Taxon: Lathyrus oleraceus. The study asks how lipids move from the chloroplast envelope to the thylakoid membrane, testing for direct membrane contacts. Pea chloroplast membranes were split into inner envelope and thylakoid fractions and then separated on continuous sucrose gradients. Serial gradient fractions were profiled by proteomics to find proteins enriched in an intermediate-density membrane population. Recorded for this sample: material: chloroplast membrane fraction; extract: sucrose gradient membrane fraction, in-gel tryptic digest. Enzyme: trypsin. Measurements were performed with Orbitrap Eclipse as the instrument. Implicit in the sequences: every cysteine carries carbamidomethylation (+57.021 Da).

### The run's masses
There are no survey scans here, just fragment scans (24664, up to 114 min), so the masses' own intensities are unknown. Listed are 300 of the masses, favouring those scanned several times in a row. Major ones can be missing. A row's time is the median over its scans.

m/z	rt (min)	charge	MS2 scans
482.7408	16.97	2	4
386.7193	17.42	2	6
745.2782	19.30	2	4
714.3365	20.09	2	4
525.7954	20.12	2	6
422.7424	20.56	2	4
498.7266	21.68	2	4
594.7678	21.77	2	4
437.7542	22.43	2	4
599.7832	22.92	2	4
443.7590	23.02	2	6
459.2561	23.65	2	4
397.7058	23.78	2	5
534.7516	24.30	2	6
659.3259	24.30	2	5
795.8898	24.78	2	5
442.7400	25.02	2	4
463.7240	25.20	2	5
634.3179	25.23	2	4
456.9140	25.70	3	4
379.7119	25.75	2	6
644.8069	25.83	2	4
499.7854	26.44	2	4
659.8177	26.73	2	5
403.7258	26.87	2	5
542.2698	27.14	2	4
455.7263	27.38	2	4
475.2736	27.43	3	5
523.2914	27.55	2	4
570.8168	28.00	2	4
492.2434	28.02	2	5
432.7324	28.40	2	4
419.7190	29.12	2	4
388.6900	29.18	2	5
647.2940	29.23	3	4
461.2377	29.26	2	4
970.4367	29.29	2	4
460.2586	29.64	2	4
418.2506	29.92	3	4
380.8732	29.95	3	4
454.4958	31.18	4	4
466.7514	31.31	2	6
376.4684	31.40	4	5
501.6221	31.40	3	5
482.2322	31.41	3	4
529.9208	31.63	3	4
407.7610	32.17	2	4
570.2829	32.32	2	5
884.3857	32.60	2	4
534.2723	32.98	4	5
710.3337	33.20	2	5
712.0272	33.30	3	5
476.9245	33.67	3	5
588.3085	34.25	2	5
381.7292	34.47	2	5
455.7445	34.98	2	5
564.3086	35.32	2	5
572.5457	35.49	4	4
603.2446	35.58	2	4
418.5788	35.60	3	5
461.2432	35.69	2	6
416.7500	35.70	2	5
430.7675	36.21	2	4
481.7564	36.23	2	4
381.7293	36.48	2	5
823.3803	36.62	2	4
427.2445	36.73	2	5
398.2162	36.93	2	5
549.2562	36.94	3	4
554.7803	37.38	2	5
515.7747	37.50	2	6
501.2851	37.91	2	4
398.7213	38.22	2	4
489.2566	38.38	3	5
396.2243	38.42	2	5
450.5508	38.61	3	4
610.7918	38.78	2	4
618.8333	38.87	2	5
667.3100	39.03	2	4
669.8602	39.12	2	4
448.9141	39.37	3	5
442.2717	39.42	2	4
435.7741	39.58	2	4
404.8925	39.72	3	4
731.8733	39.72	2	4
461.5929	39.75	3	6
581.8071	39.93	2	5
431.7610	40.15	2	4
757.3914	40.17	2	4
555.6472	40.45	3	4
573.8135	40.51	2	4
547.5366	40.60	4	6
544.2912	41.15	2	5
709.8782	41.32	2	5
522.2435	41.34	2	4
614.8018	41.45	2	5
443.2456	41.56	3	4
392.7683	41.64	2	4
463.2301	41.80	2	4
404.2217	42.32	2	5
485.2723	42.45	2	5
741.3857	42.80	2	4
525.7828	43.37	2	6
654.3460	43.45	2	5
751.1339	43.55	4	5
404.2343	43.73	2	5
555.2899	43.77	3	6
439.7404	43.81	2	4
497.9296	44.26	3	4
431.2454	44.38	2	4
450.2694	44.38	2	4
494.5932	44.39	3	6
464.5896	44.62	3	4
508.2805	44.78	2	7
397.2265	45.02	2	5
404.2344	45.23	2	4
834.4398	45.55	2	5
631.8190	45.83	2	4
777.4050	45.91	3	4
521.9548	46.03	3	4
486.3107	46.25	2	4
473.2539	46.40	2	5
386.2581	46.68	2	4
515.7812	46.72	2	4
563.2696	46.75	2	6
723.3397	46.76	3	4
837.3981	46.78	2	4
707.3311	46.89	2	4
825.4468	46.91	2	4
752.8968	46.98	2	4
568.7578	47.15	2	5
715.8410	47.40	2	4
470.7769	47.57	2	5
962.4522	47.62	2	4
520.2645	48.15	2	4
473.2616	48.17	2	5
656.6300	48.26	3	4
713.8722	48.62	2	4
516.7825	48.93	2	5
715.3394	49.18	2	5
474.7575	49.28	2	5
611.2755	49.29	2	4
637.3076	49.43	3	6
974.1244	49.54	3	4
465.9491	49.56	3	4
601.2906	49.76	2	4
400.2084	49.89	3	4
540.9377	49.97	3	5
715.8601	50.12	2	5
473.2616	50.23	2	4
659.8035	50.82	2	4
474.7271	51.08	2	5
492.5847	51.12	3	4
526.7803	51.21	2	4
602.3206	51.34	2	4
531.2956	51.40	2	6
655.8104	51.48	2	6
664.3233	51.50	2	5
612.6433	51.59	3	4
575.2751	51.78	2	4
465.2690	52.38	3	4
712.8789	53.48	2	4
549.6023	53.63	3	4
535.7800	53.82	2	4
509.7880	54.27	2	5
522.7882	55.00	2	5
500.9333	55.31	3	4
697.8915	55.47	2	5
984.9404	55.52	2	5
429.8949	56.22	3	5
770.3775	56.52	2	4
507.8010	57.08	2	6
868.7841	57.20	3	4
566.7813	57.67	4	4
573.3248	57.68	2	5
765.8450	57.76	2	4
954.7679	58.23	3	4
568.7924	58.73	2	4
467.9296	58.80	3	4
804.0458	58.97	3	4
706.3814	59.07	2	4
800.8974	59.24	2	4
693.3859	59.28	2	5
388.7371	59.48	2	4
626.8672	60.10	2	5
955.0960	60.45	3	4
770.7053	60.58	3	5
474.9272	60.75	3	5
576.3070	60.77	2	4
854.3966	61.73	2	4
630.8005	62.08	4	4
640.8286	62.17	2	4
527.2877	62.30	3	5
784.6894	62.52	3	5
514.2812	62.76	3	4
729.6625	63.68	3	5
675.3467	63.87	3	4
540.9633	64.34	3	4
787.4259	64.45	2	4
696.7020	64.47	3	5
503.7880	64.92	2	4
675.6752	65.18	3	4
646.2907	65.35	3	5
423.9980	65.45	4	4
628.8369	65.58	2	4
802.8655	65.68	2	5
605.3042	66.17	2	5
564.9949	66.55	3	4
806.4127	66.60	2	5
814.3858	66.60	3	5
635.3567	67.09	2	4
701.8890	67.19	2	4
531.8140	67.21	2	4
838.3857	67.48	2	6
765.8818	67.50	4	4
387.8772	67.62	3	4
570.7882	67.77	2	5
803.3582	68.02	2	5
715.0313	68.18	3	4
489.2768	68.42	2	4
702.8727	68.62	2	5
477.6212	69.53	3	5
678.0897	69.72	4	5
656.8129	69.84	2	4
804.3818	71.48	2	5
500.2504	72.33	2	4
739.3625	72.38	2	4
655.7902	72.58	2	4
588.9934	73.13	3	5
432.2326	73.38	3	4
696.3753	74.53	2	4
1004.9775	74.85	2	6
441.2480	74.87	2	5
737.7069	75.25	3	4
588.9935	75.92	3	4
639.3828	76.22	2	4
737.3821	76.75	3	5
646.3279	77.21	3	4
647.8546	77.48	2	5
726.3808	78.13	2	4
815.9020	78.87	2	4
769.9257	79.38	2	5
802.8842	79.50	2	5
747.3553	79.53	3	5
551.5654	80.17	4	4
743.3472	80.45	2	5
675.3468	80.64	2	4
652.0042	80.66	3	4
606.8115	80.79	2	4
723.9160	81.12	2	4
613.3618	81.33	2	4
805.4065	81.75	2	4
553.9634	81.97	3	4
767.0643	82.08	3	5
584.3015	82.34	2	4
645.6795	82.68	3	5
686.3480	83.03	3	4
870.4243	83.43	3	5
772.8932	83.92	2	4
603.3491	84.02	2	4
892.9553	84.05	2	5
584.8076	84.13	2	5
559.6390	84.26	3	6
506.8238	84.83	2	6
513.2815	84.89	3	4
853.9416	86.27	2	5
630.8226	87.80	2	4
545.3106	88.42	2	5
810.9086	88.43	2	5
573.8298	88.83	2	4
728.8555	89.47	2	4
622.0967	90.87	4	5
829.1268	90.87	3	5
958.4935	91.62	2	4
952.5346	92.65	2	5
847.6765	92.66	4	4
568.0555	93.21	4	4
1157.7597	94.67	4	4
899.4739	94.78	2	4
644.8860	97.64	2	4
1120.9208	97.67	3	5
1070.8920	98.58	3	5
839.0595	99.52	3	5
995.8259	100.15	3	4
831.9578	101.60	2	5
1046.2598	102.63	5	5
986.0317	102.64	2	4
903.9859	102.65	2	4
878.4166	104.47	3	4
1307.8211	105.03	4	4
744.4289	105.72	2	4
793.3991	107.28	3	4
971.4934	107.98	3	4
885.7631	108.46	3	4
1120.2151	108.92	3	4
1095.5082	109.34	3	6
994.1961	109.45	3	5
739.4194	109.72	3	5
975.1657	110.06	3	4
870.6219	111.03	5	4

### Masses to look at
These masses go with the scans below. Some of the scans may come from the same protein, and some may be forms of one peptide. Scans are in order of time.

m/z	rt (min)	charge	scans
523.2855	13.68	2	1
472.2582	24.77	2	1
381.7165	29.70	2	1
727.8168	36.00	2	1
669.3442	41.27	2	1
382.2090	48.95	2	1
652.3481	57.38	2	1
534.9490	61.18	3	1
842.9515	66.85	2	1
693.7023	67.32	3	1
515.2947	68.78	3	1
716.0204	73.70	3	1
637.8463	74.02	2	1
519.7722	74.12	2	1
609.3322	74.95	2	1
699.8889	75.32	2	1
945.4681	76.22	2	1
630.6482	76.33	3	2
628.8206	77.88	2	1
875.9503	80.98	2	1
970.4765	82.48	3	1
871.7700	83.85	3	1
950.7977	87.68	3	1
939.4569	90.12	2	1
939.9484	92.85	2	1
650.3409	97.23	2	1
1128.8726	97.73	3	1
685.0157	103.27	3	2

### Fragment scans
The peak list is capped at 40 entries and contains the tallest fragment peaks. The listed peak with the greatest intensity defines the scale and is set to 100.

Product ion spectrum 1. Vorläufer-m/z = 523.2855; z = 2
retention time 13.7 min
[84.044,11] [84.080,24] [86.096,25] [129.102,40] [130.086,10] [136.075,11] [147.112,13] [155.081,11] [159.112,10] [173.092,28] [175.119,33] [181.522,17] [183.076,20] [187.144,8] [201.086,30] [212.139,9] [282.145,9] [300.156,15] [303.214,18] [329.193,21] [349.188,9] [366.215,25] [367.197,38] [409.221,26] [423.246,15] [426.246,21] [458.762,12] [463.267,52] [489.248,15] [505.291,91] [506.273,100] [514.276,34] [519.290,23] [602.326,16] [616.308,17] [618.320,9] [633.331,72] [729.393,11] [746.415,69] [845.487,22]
Marked peaks: Imm-E-H2O (84.04) | Imm-K-NH3 (84.08) | Imm-L/I (86.10) | y1-H2O (129.10) | y1-NH3 (130.09) | y1 (147.11) | a2 (173.09) | b2-H2O (183.08) | b2 (201.09) | b3-H2O (282.15) | b3 (300.16) | y2 (303.21) | y7++ (423.25) | y8++ (458.76) | p-H2O++ (514.28) | y4 (519.29) | y5-NH3 (616.31) | y5 (633.33) | y6-NH3 (729.39) | y6 (746.42) | y7 (845.49)
Suggested sequence: EAVLNTDRK
Match probability: 99%
Source protein: DUF1995 domain-containing protein (KIW84_024099, A0A9D4YIH7)

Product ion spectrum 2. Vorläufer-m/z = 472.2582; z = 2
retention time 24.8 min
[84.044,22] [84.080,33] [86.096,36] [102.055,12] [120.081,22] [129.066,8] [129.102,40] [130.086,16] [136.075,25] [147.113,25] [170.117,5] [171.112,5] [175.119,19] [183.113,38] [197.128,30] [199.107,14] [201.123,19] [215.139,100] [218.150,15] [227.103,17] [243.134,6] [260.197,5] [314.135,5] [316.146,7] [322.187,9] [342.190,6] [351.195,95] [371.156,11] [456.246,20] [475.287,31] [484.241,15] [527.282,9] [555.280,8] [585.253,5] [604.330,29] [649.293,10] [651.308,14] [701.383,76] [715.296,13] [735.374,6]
Marked peaks: Imm-E-H2O (84.04) | Imm-K-NH3 (84.08) | Imm-L/I (86.10) | a1 (102.06) | y1-H2O (129.10) | y1-NH3 (130.09) | y1 (147.11) | int GI (171.11) | int PE-CO (199.11) | y2-NH3 (201.12) | a2 (215.14) | y2 (218.15) | int PE (227.10) | b2 (243.13) | int PES (314.14) | y7-H2O++ (342.19) | y7++ (351.20) | int PESG (371.16) | y5 (475.29) | int PESGI (484.24) | int PESGIA (555.28) | y6 (604.33) | y7 (701.38)
Suggested sequence: EIPESGIAK
Match probability: 99%
Source protein: Mitochondrial Rho GTPase (KIW84_064048, A0A9D5A853)

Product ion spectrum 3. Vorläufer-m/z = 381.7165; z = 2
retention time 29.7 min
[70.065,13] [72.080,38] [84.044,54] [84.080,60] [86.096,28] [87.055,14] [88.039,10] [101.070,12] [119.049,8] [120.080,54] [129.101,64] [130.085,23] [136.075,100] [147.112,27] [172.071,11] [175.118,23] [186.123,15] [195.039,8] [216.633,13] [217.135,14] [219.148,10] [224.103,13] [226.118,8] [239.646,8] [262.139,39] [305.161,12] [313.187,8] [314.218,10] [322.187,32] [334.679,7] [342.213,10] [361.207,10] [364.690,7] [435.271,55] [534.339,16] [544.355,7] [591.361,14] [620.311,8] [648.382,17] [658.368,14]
Marked peaks: Imm-V (72.08) | Imm-L/I (86.10) | a1 (87.06) | Imm-F (120.08) | b2 (172.07) | y1 (175.12) | y2-NH3 (305.16) | y2 (322.19) | y3 (435.27) | y4 (534.34) | y5 (591.36) | y6 (648.38)
Suggested sequence: NGGVLFR
Match probability: 99%
Source protein: DUF1995 domain-containing protein (KIW84_024099, A0A9D4YIH7)

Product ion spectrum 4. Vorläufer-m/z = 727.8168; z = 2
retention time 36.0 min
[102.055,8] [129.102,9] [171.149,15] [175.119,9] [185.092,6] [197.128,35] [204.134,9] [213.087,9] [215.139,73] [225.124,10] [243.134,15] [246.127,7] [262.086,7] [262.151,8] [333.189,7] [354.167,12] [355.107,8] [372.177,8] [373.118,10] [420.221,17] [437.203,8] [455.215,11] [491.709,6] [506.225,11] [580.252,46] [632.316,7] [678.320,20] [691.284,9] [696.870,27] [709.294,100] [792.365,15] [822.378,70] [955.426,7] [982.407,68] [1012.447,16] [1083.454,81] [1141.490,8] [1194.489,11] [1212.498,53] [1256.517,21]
Marked peaks: a1 (102.06) | y1 (175.12) | a2 (215.14) | b2-H2O (225.12) | b2 (243.13) | int TC (262.09) | y2 (262.15) | y3 (333.19) | b3-H2O (354.17) | b3 (372.18) | y4 (420.22) | b4-H2O (455.22) | y8++ (491.71) | y5 (580.25) | y6-H2O (691.28) | y6 (709.29) | y7 (822.38) | y8 (982.41) | y9 (1083.45) | y10-H2O (1194.49) | y10 (1212.50)
Suggested sequence: EIETCIECSASR
Match probability: 99%
Source protein: Mitochondrial Rho GTPase (KIW84_064048, A0A9D5A853)

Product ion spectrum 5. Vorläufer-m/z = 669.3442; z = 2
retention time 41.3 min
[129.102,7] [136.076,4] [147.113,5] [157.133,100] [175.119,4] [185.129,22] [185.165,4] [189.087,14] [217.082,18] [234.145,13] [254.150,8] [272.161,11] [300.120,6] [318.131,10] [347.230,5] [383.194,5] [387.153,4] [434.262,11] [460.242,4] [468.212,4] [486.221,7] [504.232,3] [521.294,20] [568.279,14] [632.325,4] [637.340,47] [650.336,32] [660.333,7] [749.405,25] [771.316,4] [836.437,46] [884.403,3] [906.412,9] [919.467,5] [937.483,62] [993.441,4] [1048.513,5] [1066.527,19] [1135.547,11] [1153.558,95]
Marked peaks: y1-H2O (129.10) | y1 (147.11) | a2 (157.13) | b2 (185.13) | int TS (189.09) | int SE (217.08) | y2 (234.15) | b3-H2O (254.15) | b3 (272.16) | int SET-H2O (300.12) | int SET (318.13) | y3 (347.23) | b4-H2O (383.19) | y4 (434.26) | y9-H2O++ (460.24) | y5 (521.29) | y11-H2O++ (568.28) | y6-H2O (632.33) | y6 (650.34) | p-H2O++ (660.33) | y7 (749.41) | y8 (836.44) | y9-H2O (919.47) | y9 (937.48) | y10-H2O (1048.51) | y10 (1066.53) | y11-H2O (1135.55) | y11 (1153.56)
Suggested sequence: AISETSVESSISK
Match probability: 99%
Source protein: Thiol-disulfide oxidoreductase DCC (KIW84_053328, A0A9D4WQ57)

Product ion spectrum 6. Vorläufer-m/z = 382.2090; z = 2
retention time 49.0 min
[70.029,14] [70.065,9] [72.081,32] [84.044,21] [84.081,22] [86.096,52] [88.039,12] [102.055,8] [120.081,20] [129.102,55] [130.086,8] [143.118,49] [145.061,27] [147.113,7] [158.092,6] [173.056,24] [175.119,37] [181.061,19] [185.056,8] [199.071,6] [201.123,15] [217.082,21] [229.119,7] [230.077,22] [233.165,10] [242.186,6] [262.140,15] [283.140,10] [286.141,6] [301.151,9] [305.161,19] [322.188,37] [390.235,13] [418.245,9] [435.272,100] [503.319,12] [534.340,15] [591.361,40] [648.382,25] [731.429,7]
Relative to scan 3, the neutral mass is about 0.99 Da heavier. Recurring here: scan 3's y1, y2, y3, y4, y5 and y6. Shifted by that mass: scan 3's b2 to 173.06.
Marked peaks: Imm-V (72.08) | Imm-L/I (86.10) | a1 (88.04) | Imm-F (120.08) | a2 (145.06) | y1-NH3 (158.09) | b2 (173.06) | y1 (175.12) | b3 (230.08) | y2-NH3 (305.16) | y2 (322.19) | y3-NH3 (418.25) | y3 (435.27) | y4 (534.34) | y5 (591.36) | y6 (648.38)
Suggested sequence: N(deam)GGVLFR
Match probability: 99%
Source protein: DUF1995 domain-containing protein (KIW84_024099, A0A9D4YIH7)

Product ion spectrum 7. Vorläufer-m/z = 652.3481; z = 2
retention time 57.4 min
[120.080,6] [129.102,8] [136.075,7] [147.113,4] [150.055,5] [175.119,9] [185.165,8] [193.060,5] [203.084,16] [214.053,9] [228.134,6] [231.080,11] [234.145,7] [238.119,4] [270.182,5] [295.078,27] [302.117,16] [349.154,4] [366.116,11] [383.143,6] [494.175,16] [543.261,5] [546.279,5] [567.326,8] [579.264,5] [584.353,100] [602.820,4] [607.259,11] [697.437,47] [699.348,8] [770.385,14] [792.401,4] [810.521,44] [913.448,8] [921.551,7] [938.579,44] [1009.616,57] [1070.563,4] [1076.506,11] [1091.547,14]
Marked peaks: y1 (175.12) | b2-CH4SO (231.08) | b2 (295.08) | b3-CH4SO (302.12) | b3 (366.12) | b4 (494.18) | b5-CH4SO (543.26) | y5-NH3 (567.33) | a5 (579.26) | y5 (584.35) | b5 (607.26) | y6 (697.44) | y7 (810.52) | y8-NH3 (921.55) | y8 (938.58) | y9 (1009.62)
Suggested sequence: M(ox)M(ox)AQIIPQALR
Match probability: 99%
Source protein: Glycerol-3-phosphate dehydrogenase [NAD(+)] (KIW84_022009, A0A9D5B4R2)

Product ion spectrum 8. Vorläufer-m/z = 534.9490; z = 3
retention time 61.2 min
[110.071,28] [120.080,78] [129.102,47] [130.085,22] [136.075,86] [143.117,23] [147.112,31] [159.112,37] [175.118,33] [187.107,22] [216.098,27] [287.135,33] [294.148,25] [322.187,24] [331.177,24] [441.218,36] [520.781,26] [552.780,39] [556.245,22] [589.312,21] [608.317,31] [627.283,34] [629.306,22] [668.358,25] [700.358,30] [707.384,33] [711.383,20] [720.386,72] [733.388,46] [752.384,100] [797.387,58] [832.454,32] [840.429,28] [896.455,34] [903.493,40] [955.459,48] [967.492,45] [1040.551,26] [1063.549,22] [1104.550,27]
Marked peaks: Imm-H (110.07) | y1-H2O (129.10) | y1-NH3 (130.09) | Imm-Y (136.08) | y1 (147.11) | a2 (159.11) | b2 (187.11) | int SQ (216.10) | int SQA (287.14) | int ALH (322.19) | y3 (441.22) | y10++ (552.78) | y4 (556.25) | y5 (627.28) | y13-NH3++ (700.36) | b7 (707.38) | y14++ (752.38) | y7 (797.39) | y8 (896.46) | y9 (967.49) | y10 (1104.55)
Suggested sequence: VSQALHAVGLADYMK
Match probability: 99%
Source protein: ABC transporter I member 10 (KIW84_052005, A0A9D4WQY7)

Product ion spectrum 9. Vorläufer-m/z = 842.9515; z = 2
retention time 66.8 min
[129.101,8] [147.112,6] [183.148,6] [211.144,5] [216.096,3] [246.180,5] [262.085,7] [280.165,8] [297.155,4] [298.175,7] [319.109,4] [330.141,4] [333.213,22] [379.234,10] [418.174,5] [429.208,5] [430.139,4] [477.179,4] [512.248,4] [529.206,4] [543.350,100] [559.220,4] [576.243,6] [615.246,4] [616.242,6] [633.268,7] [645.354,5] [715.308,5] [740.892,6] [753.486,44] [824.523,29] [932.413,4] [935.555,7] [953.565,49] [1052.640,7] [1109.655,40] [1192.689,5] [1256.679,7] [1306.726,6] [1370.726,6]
Marked peaks: y1-H2O (129.10) | y1 (147.11) | int PI-CO (183.15) | int PI (211.14) | int SQ (216.10) | y2 (246.18) | int NM(ox) (262.09) | int PIS-H2O (280.17) | b3-H2O (297.16) | int PIS (298.18) | int NM(ox)G (319.11) | int SQN (330.14) | y3 (333.21) | int APIP (379.23) | int NM(ox)GV (418.17) | b4 (429.21) | b5-CH4SO (512.25) | y5 (543.35) | b5-NH3 (559.22) | b5 (576.24) | b6-NH3 (616.24) | b6 (633.27) | b7-NH3 (715.31) | y14-H2O++ (740.89) | y7 (753.49) | y8 (824.52) | b9 (932.41) | y9-H2O (935.56) | y9 (953.57) | y10 (1052.64) | y11 (1109.66) | y12-CH4SO (1192.69) | y12 (1256.68) | y13-CH4SO (1306.73) | y13 (1370.73)
Suggested sequence: VSQNM(ox)GVEAPIPISVK
Match probability: 99%
Source protein: Mitochondrial Rho GTPase (KIW84_064048, A0A9D5A853)

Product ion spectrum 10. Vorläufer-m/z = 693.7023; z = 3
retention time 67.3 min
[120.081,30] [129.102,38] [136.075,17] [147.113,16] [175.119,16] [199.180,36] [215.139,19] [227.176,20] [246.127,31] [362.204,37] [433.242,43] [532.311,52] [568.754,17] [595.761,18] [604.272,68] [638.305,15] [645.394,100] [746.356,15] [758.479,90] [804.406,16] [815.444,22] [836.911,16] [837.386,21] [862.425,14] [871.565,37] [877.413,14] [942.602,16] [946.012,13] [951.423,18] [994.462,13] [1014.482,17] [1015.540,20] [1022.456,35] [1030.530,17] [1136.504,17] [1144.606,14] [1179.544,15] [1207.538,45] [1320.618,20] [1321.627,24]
Marked peaks: nothing assigned
Suggested sequence: no peptide assigned
Some peaks fit a peptide that may have been co-isolated: STFSREENANALILVASQK (3+), giving y1 (147.11) | y3 (362.20) | y4 (433.24) | y5 (532.31) | y6 (645.39) | y7 (758.48) | y8 (871.57) | y9 (942.60) | b8 (951.42) | b9 (1022.46) | b10 (1136.50) | b11 (1207.54) | b12 (1320.62)

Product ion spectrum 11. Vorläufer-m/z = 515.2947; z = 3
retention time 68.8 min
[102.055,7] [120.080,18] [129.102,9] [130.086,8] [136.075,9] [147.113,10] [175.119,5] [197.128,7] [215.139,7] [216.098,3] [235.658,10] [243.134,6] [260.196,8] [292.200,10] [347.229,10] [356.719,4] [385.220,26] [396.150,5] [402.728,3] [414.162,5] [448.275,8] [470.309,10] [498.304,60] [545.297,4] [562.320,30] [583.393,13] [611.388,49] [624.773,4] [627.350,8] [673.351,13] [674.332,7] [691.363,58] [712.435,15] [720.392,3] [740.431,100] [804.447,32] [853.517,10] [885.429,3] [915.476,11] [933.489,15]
Marked peaks: Imm-E (102.06) | y1-H2O (129.10) | y1-NH3 (130.09) | y1 (147.11) | int LE-CO (215.14) | int NT (216.10) | int LE (243.13) | y2 (260.20) | y3 (347.23) | b3 (385.22) | y7++ (402.73) | y4 (448.28) | a4 (470.31) | b4 (498.30) | y5-NH3 (545.30) | y5 (562.32) | a5 (583.39) | b5 (611.39) | y6-H2O (673.35) | y6-NH3 (674.33) | y6 (691.36) | a6 (712.44) | b6 (740.43) | y7 (804.45) | b7 (853.52) | y8-H2O (915.48) | y8 (933.49)
Suggested sequence: LRDILEIENTSLK
Match probability: 99%
Source protein: Phosphotransferase (KIW84_011206, A0A9D4YPW2)

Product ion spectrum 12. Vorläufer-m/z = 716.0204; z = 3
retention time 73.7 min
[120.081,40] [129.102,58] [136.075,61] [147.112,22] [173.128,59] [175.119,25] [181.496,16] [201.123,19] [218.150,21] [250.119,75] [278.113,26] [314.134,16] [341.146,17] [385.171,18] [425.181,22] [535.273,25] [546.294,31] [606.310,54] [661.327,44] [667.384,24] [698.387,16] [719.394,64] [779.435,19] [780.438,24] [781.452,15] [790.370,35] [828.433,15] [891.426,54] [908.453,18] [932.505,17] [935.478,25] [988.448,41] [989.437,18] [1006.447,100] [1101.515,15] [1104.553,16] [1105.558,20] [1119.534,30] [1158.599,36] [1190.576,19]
Marked peaks: Imm-F (120.08) | y1-H2O (129.10) | Imm-Y (136.08) | y1 (147.11) | y2-NH3 (201.12) | y2 (218.15) | a2 (250.12) | b2 (278.11) | int PEN (341.15) | b3 (425.18) | y5 (535.27) | y6 (606.31) | y7 (719.39) | y9 (932.51) | b8 (988.45) | y11 (1158.60)
Suggested sequence: NYFPDHTLPENVIATTDAK
Match probability: 99%
Source protein: Glycerol-3-phosphate dehydrogenase [NAD(+)] (KIW84_022009, A0A9D5B4R2)
Looks chimeric with: SIIEQSGIEAIDTEDNGTVR (3+), giving y1 (175.12) | y6 (661.33) | y7 (790.37) | y9 (1006.45) | y10 (1119.53)

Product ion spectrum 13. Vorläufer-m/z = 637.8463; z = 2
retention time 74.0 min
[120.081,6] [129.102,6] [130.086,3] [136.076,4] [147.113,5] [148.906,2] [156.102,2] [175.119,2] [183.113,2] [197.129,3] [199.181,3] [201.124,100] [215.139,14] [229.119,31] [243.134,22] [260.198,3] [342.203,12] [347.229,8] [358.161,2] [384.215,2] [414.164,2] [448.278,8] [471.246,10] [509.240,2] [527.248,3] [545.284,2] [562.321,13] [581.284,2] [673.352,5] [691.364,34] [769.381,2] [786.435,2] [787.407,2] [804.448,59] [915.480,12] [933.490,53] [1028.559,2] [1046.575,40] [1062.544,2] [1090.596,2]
Relative to scan 11, the neutral mass is about 269.18 Da lighter. Shared peaks include scan 11's y1, y2, y3, y4, y5, y6, y7 and y8. Moved by the same mass: that scan's b4 to 229.12 (b2 here), b5 to 342.20 (b3 here), b6 to 471.25 (b4 here).
Marked peaks: y1-H2O (129.10) | y1-NH3 (130.09) | y1 (147.11) | a2 (201.12) | int LE-CO (215.14) | b2 (229.12) | int LE (243.13) | y2 (260.20) | b3 (342.20) | y3 (347.23) | y4 (448.28) | b4 (471.25) | y5 (562.32) | y6-H2O (673.35) | y6 (691.36) | y7-H2O (786.44) | y7 (804.45) | y8-H2O (915.48) | y8 (933.49) | y9-H2O (1028.56) | y9 (1046.58)
Suggested sequence: DILEIENTSLK
Match probability: 99%
Source protein: Phosphotransferase (KIW84_011206, A0A9D4YPW2)

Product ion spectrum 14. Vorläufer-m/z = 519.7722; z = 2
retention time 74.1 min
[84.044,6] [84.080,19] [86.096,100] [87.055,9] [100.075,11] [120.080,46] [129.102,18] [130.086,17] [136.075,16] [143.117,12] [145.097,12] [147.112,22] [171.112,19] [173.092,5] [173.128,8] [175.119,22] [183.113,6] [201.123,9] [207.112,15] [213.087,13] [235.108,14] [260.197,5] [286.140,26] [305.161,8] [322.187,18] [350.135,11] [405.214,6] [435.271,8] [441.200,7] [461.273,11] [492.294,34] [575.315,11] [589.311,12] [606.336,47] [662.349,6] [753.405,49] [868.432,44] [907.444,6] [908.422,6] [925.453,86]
Marked peaks: Imm-L/I (86.10) | Imm-N (87.06) | Imm-F (120.08) | a2 (143.12) | b2 (171.11) | y1 (175.12) | b3 (286.14) | y2-NH3 (305.16) | y2 (322.19) | y3 (435.27) | y4 (492.29) | y5-NH3 (589.31) | y5 (606.34) | y6 (753.41) | y7 (868.43) | y8-H2O (907.44) | y8-NH3 (908.42) | y8 (925.45)
Suggested sequence: LGDFNGIFR
Match probability: 99%
Source protein: Mitochondrial Rho GTPase (KIW84_064048, A0A9D5A853)

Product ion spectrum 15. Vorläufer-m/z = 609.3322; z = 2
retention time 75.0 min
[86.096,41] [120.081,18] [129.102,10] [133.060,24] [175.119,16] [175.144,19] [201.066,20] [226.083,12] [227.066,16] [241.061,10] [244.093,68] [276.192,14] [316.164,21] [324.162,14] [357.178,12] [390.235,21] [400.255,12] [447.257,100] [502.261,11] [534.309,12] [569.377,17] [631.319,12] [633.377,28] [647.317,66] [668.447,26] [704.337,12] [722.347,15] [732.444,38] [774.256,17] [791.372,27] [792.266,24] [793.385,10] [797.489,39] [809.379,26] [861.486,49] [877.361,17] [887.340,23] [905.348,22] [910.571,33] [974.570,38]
Marked peaks: Imm-L/I (86.10) | y1 (175.12) | b2-H2O (226.08) | b2-NH3 (227.07) | b2 (244.09) | b3 (357.18) | y4 (534.31) | y5-CH4SO (569.38) | y5 (633.38) | y6-CH4SO (668.45) | y6 (732.44) | y7-CH4SO (797.49) | y7 (861.49) | y8-CH4SO (910.57) | y8 (974.57)
Suggested sequence: DQLEVVM(ox)LVR
Match probability: 99%
Source protein: Glycerol-3-phosphate dehydrogenase [NAD(+)] (KIW84_022009, A0A9D5B4R2)

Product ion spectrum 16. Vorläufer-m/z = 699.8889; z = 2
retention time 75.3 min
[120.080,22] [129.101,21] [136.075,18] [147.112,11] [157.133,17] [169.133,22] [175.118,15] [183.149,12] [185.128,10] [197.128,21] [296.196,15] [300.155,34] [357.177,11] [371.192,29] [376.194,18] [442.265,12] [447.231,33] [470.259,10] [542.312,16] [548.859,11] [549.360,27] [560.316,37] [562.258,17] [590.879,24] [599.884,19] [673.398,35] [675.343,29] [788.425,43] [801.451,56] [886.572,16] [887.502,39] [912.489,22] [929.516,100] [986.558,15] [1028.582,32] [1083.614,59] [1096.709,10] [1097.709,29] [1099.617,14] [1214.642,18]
Marked peaks: a2 (157.13) | y1 (175.12) | b2 (185.13) | b3 (300.16) | int ADAV (357.18) | b4 (371.19) | y3 (376.19) | a5 (442.27) | y4 (447.23) | b5 (470.26) | y5 (560.32) | y6 (673.40) | y7 (801.45) | y8-NH3 (912.49) | y8 (929.52) | y9 (1028.58) | y10 (1099.62) | y11 (1214.64)
Suggested sequence: LADAVQQLLASNR
Match probability: 99%
Source protein: Glycerol-3-phosphate dehydrogenase [NAD(+)] (KIW84_022009, A0A9D5B4R2)

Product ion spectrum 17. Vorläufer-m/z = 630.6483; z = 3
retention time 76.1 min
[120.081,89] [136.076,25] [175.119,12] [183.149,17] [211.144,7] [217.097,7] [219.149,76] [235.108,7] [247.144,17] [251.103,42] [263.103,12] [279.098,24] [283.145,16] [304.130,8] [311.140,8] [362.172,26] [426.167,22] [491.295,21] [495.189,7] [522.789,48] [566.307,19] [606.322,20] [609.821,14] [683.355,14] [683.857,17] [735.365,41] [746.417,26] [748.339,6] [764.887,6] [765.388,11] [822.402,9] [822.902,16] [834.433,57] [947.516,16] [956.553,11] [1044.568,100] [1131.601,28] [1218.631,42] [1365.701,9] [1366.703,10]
Marked peaks: Imm-F (120.08) | Imm-Y (136.08) | y1 (175.12) | int PI-CO (183.15) | int PI (211.14) | int FS-H2O (217.10) | a2 (219.15) | int FS (235.11) | b2 (247.14) | int DY-CO (251.10) | int FD (263.10) | int DY (279.10) | int YF-CO (283.15) | int YF (311.14) | b3 (362.17) | int FDY (426.17) | y4 (491.30) | y9++ (522.79) | y10++ (566.31) | y5 (606.32) | y11++ (609.82) | y12++ (683.36) | y12++ 13C (683.86) | y6 (735.37) | y13++ (764.89) | y14++ (822.40) | y14++ 13C (822.90) | y7 (834.43) | y8 (947.52) | y9 (1044.57) | y10 (1131.60) | y11 (1218.63) | y12 (1365.70) | y12 13C (1366.70)
Suggested sequence: VFDYFSSPIVEDSTKR
Match probability: 99%
Source protein: ATP synthase delta chain, chloroplastic (ATPD, Q02758)

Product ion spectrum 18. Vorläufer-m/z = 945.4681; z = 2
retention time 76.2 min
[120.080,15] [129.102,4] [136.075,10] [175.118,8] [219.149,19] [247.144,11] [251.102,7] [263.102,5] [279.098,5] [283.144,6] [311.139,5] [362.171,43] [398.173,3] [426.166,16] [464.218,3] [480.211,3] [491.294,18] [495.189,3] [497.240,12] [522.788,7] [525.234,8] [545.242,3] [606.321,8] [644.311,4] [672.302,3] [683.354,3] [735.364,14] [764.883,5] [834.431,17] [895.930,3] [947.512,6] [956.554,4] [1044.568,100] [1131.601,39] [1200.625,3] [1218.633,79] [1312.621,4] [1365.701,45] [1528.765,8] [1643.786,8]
Same neutral mass as scan 17, at another charge and at about the same time. The peaks in common include scan 17's y8, y9, y9++, y10, y11, y12, y12++ and y13++.
Marked peaks: Imm-F (120.08) | Imm-Y (136.08) | y1 (175.12) | a2 (219.15) | b2 (247.14) | int DY-CO (251.10) | int FD (263.10) | int DY (279.10) | int YF-CO (283.14) | int YF (311.14) | b3 (362.17) | int YFS (398.17) | int FDY (426.17) | y4 (491.29) | a4 (497.24) | y9++ (522.79) | b4 (525.23) | y5 (606.32) | a5 (644.31) | b5 (672.30) | y12++ (683.35) | y6 (735.36) | y13++ (764.88) | y7 (834.43) | y15++ (895.93) | y8 (947.51) | y9 (1044.57) | y10 (1131.60) | y11-H2O (1200.63) | y11 (1218.63) | y12 (1365.70) | y13 (1528.77) | y14 (1643.79)
Suggested sequence: VFDYFSSPIVEDSTKR
Match probability: 99%
Source protein: ATP synthase delta chain, chloroplastic (ATPD, Q02758)

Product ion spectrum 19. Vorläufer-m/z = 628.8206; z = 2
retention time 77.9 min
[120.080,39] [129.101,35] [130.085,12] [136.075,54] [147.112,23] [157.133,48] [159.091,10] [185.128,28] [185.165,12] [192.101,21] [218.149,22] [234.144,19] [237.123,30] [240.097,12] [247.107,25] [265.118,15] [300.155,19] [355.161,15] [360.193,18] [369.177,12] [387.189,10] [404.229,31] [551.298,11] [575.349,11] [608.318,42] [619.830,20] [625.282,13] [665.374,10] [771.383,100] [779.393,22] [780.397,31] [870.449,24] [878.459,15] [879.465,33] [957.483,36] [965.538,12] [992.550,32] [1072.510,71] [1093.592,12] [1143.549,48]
Marked peaks: Imm-F (120.08) | y1-H2O (129.10) | y1-NH3 (130.09) | Imm-Y (136.08) | y1 (147.11) | a2 (157.13) | Imm-W (159.09) | b2 (185.13) | y2 (218.15) | b3 (300.16) | b4-H2O (369.18) | b4 (387.19) | y3 (404.23) | y4 (551.30) | y5 (608.32) | y6 (771.38) | y7 (870.45) | y8 (957.48) | y9 (1072.51) | y10 (1143.55)
Suggested sequence: IADSVYGFWAK
Match probability: 99%
Source protein: Thiol-disulfide oxidoreductase DCC (KIW84_053328, A0A9D4WQ57)

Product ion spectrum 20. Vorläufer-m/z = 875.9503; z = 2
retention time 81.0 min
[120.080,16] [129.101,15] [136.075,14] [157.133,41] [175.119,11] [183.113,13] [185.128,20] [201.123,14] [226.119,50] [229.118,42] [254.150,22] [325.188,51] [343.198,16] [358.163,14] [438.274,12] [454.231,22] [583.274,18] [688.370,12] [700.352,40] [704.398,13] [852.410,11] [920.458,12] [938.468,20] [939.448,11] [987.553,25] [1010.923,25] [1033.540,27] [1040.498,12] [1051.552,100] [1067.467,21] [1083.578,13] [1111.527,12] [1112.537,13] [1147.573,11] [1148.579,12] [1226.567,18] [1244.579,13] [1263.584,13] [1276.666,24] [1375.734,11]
Marked peaks: Imm-Y (136.08) | b2-NH3 (183.11) | y2-H2O (229.12) | int PQV (325.19) | y3-H2O (358.16) | int LPQV (438.27) | int PQVE (454.23) | int PQVEE (583.27) | b12++ (688.37) | y6 (700.35) | b6 (704.40) | b8-H2O (920.46) | b8 (938.47) | b9-CH4SO (987.55) | b9-H2O (1033.54) | b9 (1051.55) | b11 (1276.67) | b12 (1375.73)
Suggested sequence: KAVYELM(ox)SLPQVEEV
Match probability: 90%
Source protein: Glycerol-3-phosphate dehydrogenase [NAD(+)] (KIW84_022009, A0A9D5B4R2)

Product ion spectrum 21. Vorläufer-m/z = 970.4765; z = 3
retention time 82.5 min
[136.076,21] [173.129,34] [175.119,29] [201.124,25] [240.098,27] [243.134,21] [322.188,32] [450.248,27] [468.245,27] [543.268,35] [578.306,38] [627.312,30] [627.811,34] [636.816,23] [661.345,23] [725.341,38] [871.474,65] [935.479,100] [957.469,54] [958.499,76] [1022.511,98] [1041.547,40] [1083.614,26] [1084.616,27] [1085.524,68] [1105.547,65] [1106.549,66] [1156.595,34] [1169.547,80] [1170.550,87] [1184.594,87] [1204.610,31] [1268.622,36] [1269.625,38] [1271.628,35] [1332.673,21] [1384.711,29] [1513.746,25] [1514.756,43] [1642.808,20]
Marked peaks: y1 (175.12) | a2 (201.12) | int LE (243.13) | y2 (322.19) | y3 (450.25) | y7++ (468.25) | b9++ (543.27) | y4 (578.31) | b11-H2O++ (627.31) | b11-H2O++ 13C (627.81) | y5-CH4SO (661.35) | y5 (725.34) | y7 (935.48) | b8 (957.47) | y8 (1022.51) | b9 (1085.52) | y9-CH4SO (1105.55) | y9-CH4SO 13C (1106.55) | a10 (1156.60) | y9 (1169.55) | y9 13C (1170.55) | b10 (1184.59) | y10-CH4SO (1204.61) | y10 (1268.62) | y10 13C (1269.63) | b11 (1271.63) | y11-CH4SO (1332.67) | b12 (1384.71) | b13 (1513.75) | b13 13C (1514.76)
Suggested sequence: LDLRDESQQVSLEQVM(ox)SPIM(ox)QQFR
Match probability: 99%
Source protein: Mitochondrial Rho GTPase (KIW84_064048, A0A9D5A853)

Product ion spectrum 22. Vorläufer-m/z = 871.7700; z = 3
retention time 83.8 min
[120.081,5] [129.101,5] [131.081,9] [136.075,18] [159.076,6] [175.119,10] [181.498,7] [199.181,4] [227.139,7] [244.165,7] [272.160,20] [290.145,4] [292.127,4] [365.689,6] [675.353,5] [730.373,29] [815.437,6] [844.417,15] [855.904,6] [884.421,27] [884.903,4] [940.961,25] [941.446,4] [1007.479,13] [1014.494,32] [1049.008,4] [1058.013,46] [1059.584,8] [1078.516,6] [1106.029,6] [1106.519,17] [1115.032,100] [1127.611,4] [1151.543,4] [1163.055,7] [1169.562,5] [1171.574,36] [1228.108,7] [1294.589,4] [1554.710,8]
Marked peaks: Imm-F (120.08) | a2 (131.08) | Imm-Y (136.08) | b2 (159.08) | y1 (175.12) | a3 (244.17) | b3 (272.16) | y2 (290.15) | y6++ (365.69) | y6 (730.37) | y7 (844.42) | y14++ (855.90) | y15++ (884.42) | y16++ (940.96) | y8 (1007.48) | y17++ (1014.49) | y18-H2O++ (1049.01) | y18++ (1058.01) | b10 (1059.58) | y9 (1078.52) | y19-H2O++ (1106.03) | y19-NH3++ (1106.52) | y19++ (1115.03) | y20-NH3++ (1163.06) | y20++ (1171.57) | y21++ (1228.11) | y11 (1294.59) | y13 (1554.71)
Suggested sequence: SALLNSFIGRPYSEAYNPTIEDR
Match probability: 99%
Source protein: Mitochondrial Rho GTPase (KIW84_064048, A0A9D5A853)

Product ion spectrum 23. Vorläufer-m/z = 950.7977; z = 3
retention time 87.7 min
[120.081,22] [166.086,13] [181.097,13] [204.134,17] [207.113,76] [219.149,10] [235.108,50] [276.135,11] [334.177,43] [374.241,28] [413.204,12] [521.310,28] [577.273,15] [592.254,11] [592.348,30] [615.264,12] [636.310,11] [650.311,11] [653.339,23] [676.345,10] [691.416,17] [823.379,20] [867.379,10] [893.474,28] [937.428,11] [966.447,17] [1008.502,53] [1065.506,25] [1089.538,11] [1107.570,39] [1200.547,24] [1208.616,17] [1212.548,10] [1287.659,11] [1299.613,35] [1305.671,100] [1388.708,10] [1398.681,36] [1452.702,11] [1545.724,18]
Marked peaks: Imm-F (120.08) | y2 (204.13) | a2 (207.11) | b2 (235.11) | int FQ (276.14) | b3 (334.18) | y4 (374.24) | int PTVD (413.20) | y5 (521.31) | int PDHQV (577.27) | y6 (592.35) | int PTVDSD (615.26) | b11++ (650.31) | y13++ (653.34) | int PDHQVV (676.35) | y7 (691.42) | y9 (893.47) | y10 (1008.50) | y11 (1107.57) | b10 (1200.55) | y12 (1208.62) | y13-H2O (1287.66) | b11 (1299.61) | y13 (1305.67) | y14-CH4SO (1388.71) | b12 (1398.68) | y14 (1452.70) | b13 (1545.72)
Suggested sequence: SFVFQNPDHQVVM(ox)PTVDSDVAFGLGK
Match probability: 99%
Source protein: ABC transporter I member 10 (KIW84_052005, A0A9D4WQY7)

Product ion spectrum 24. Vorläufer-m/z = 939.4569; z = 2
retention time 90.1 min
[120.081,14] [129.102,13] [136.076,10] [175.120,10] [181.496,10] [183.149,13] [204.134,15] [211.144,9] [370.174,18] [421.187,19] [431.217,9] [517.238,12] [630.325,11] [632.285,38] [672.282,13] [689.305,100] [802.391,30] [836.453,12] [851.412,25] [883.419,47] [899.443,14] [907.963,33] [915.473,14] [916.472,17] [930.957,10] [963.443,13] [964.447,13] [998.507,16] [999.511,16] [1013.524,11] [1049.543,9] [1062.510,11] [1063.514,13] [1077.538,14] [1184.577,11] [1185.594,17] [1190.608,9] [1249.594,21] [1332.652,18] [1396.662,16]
Marked peaks: Imm-F (120.08) | y1-H2O (129.10) | a2 (183.15) | y2 (204.13) | b2 (211.14) | int PSGQ (370.17) | y4 (421.19) | int PSGQF (517.24) | b6 (630.33) | y6 (632.29) | y7-NH3 (672.28) | y7 (689.31) | y8 (802.39) | b8-CH4SO (899.44) | y9 (915.47) | y9 13C (916.47) | b8 (963.44) | b8 13C (964.45) | y10-CH4SO (998.51) | y10-CH4SO 13C (999.51) | y10 (1062.51) | y10 13C (1063.51)
Suggested sequence: IPSGQFWM(ox)LLGPNGCGK
Match probability: 99%
Source protein: ABC transporter I member 10 (KIW84_052005, A0A9D4WQY7)

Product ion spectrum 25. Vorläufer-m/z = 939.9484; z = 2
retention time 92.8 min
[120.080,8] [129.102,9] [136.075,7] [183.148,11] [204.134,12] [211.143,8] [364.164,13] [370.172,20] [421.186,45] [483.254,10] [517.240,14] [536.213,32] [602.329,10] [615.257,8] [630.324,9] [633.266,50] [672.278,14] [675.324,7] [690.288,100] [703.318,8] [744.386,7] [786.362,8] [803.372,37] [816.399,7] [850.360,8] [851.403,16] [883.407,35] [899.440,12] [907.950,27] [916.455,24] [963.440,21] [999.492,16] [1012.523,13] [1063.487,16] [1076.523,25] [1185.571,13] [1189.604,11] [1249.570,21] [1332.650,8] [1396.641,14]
Against scan 24, the neutral mass is about 0.98 Da heavier. Recurring here: scan 24's b2, b6, b8, y2 and y4. Shifted by that mass: that scan's y6 to 633.27, y7 to 690.29, y8 to 803.37, y9 to 916.46, y10 to 1063.49.
Marked peaks: Imm-F (120.08) | y1-H2O (129.10) | a2 (183.15) | y2 (204.13) | b2 (211.14) | y3 (364.16) | int PSGQ (370.17) | y4 (421.19) | b5 (483.25) | int PSGQF (517.24) | y5 (536.21) | a6 (602.33) | b6 (630.32) | y6 (633.27) | y7 (690.29) | int PSGQFW (703.32) | y8 (803.37) | b7 (816.40) | y16-CH4SO++ (851.40) | y16++ (883.41) | b8-CH4SO (899.44) | p-CH4SO++ (907.95) | y9 (916.46) | b8 (963.44) | y10-CH4SO (999.49) | b9-CH4SO (1012.52) | y10 (1063.49) | b9 (1076.52) | y11-CH4SO (1185.57) | b10 (1189.60) | y11 (1249.57) | y12 (1396.64)
Suggested sequence: IPSGQFWM(ox)LLGPN(deam)GCGK
Match probability: 99%
Source protein: ABC transporter I member 10 (KIW84_052005, A0A9D4WQY7)

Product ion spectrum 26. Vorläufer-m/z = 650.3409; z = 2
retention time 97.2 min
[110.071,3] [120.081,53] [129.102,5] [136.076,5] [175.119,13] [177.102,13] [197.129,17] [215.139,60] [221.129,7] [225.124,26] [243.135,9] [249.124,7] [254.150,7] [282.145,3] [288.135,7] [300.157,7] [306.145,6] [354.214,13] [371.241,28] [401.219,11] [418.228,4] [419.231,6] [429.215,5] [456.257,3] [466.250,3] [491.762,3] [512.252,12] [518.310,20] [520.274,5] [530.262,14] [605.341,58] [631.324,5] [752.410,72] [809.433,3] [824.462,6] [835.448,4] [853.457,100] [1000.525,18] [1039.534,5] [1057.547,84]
Marked peaks: Imm-F (120.08) | y1 (175.12) | int PV (197.13) | a2 (215.14) | int FT-CO (221.13) | b2-H2O (225.12) | b2 (243.14) | int FT (249.12) | b3-H2O (282.15) | int GFT-H2O (288.14) | b3 (300.16) | int GFT (306.15) | y3-NH3 (354.21) | y3 (371.24) | y7-H2O++ (418.23) | int LGFT (419.23) | b4-H2O (429.22) | y8-H2O++ (491.76) | y4 (518.31) | y9-H2O++ (520.27) | b5-H2O (530.26) | y5 (605.34) | y6 (752.41) | y7-H2O (835.45) | y7 (853.46) | y8 (1000.53) | y9-H2O (1039.53) | y9 (1057.55)
Suggested sequence: ELGFTFSFPVR
Match probability: 99%
Source protein: Phosphotransferase (KIW84_011206, A0A9D4YPW2)

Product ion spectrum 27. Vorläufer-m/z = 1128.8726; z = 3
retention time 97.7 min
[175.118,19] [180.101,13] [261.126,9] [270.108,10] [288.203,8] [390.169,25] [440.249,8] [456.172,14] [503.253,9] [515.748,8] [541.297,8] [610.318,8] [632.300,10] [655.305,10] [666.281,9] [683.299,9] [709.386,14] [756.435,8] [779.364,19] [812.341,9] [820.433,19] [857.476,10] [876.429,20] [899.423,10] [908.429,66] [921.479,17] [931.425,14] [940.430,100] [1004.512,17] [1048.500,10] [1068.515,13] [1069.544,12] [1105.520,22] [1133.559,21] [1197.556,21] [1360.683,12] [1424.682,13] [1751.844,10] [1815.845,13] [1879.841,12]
Marked peaks: y1 (175.12) | b2 (261.13) | int PGD (270.11) | y2 (288.20) | b3 (390.17) | int PTAGL (440.25) | int PGDGE (456.17) | b4 (503.25) | int PTAGLT (541.30) | b5 (632.30) | b6 (779.36) | y18-H2O++ (931.43) | y18++ (940.43) | b9 (1048.50) | y9 (1068.52) | b10 (1105.52) | y10 (1197.56) | y13 (1424.68) | y18 (1879.84)
Suggested sequence: LM(ox)EIEFPTAGLTSVPGDGEGGIEM(diox)TGSMQLIR
Match probability: 20%
Alternatives: LM(ox)EIEFPTAGLTSVPGDGEGGIEMTGSM(diox)QLIR, probability 20%
The site of the modification is ambiguous.
Source protein: DUF1995 domain-containing protein (KIW84_024099, A0A9D4YIH7), if the peptide is right

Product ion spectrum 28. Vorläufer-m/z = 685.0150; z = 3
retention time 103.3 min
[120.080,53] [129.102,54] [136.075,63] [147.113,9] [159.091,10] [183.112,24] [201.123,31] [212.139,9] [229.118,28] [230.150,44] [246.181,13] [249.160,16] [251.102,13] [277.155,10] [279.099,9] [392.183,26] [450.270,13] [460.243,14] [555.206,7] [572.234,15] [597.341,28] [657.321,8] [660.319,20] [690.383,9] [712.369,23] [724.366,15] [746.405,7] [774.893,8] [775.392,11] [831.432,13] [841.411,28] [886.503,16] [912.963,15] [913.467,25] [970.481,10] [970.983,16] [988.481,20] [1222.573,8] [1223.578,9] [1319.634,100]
Marked peaks: Imm-F (120.08) | y1-H2O (129.10) | Imm-Y (136.08) | y1 (147.11) | a2 (201.12) | int TK-H2O (212.14) | b2 (229.12) | int TK (230.15) | y2 (246.18) | int YL-CO (249.16) | int DY-CO (251.10) | int YL (277.16) | int DY (279.10) | b3 (392.18) | y4 (450.27) | y5 (597.34) | y11++ (660.32) | y6 (712.37) | y12++ (724.37) | y13++ (774.89) | y13++ 13C (775.39) | y14++ (831.43) | y7 (841.41) | y15++ (912.96) | y15++ 13C (913.47) | y16++ (970.48) | y16++ 13C (970.98) | y8 (988.48) | y10 (1222.57) | y10 13C (1223.58) | y11 (1319.63)
Suggested sequence: LDYLTKPSFFEDFGFVK
Match probability: 99%
Source protein: DUF1995 domain-containing protein (KIW84_024099, A0A9D4YIH7)

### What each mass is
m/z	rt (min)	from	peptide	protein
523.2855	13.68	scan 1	EAVLNTDRK	DUF1995 domain-containing protein (A0A9D4YIH7)
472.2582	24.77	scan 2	EIPESGIAK	Mitochondrial Rho GTPase (A0A9D5A853)
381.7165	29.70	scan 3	NGGVLFR	DUF1995 domain-containing protein (A0A9D4YIH7)
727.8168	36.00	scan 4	EIETCIECSASR	Mitochondrial Rho GTPase (A0A9D5A853)
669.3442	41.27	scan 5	AISETSVESSISK	Thiol-disulfide oxidoreductase DCC (A0A9D4WQ57)
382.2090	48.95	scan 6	N(deam)GGVLFR	DUF1995 domain-containing protein (A0A9D4YIH7)
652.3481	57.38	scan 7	M(ox)M(ox)AQIIPQALR	Glycerol-3-phosphate dehydrogenase [NAD(+)] (A0A9D5B4R2)
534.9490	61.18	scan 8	VSQALHAVGLADYMK	ABC transporter I member 10 (A0A9D4WQY7)
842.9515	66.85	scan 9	VSQNM(ox)GVEAPIPISVK	Mitochondrial Rho GTPase (A0A9D5A853)
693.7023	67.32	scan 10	unknown	-
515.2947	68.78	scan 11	LRDILEIENTSLK	Phosphotransferase (A0A9D4YPW2)
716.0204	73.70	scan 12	NYFPDHTLPENVIATTDAK	Glycerol-3-phosphate dehydrogenase [NAD(+)] (A0A9D5B4R2)
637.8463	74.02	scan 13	DILEIENTSLK	Phosphotransferase (A0A9D4YPW2)
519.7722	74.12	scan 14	LGDFNGIFR	Mitochondrial Rho GTPase (A0A9D5A853)
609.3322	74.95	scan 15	DQLEVVM(ox)LVR	Glycerol-3-phosphate dehydrogenase [NAD(+)] (A0A9D5B4R2)
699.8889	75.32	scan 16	LADAVQQLLASNR	Glycerol-3-phosphate dehydrogenase [NAD(+)] (A0A9D5B4R2)
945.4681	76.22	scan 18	VFDYFSSPIVEDSTKR	ATPD
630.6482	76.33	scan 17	VFDYFSSPIVEDSTKR	ATPD
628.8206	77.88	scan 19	IADSVYGFWAK	Thiol-disulfide oxidoreductase DCC (A0A9D4WQ57)
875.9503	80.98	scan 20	KAVYELM(ox)SLPQVEEV	Glycerol-3-phosphate dehydrogenase [NAD(+)] (A0A9D5B4R2)
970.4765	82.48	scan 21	LDLRDESQQVSLEQVM(ox)SPIM(ox)QQFR	Mitochondrial Rho GTPase (A0A9D5A853)
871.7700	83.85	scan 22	SALLNSFIGRPYSEAYNPTIEDR	Mitochondrial Rho GTPase (A0A9D5A853)
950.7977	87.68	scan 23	SFVFQNPDHQVVM(ox)PTVDSDVAFGLGK	ABC transporter I member 10 (A0A9D4WQY7)
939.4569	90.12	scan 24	IPSGQFWM(ox)LLGPNGCGK	ABC transporter I member 10 (A0A9D4WQY7)
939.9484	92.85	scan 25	IPSGQFWM(ox)LLGPN(deam)GCGK	ABC transporter I member 10 (A0A9D4WQY7)
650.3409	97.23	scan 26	ELGFTFSFPVR	Phosphotransferase (A0A9D4YPW2)
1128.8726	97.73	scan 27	LM(ox)EIEFPTAGLTSVPGDGEGGIEM(diox)TGSMQLIR (only a guess)	DUF1995 domain-containing protein (A0A9D4YIH7), if the peptide is right
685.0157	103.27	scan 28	LDYLTKPSFFEDFGFVK	DUF1995 domain-containing protein (A0A9D4YIH7)

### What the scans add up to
- Scans 1, 3, 6 and 28: 3 peptides of DUF1995 domain-containing protein (KIW84_024099, A0A9D4YIH7). These scans cover residues 176-192, 228-236 and 284-290 of its 330 residues. Scan 27 may belong here too.
- Scans 2, 4, 9, 14, 21 and 22: 6 peptides of Mitochondrial Rho GTPase (KIW84_064048, A0A9D5A853). These scans cover residues 129-164, 440-462, 482-490 and 561-585 of its 646 residues.
- Scans 5 and 19: 2 peptides of Thiol-disulfide oxidoreductase DCC (KIW84_053328, A0A9D4WQ57). These scans cover residues 121-133 and 242-252 of its 286 residues.
- Scans 7, 12, 15, 16 and 20: 5 peptides of Glycerol-3-phosphate dehydrogenase [NAD(+)] (KIW84_022009, A0A9D5B4R2). These scans cover residues 146-155, 171-189, 238-248, 283-295 and 441-455 of its 455 residues.
- Scans 8, 23, 24 and 25: 3 peptides of ABC transporter I member 10 (KIW84_052005, A0A9D4WQY7). These scans cover residues 75-91, 116-141 and 153-167 of its 277 residues.
- Scans 11, 13 and 26: 3 peptides of Phosphotransferase (KIW84_011206, A0A9D4YPW2). These scans cover residues 169-179 and 376-388 of its 496 residues.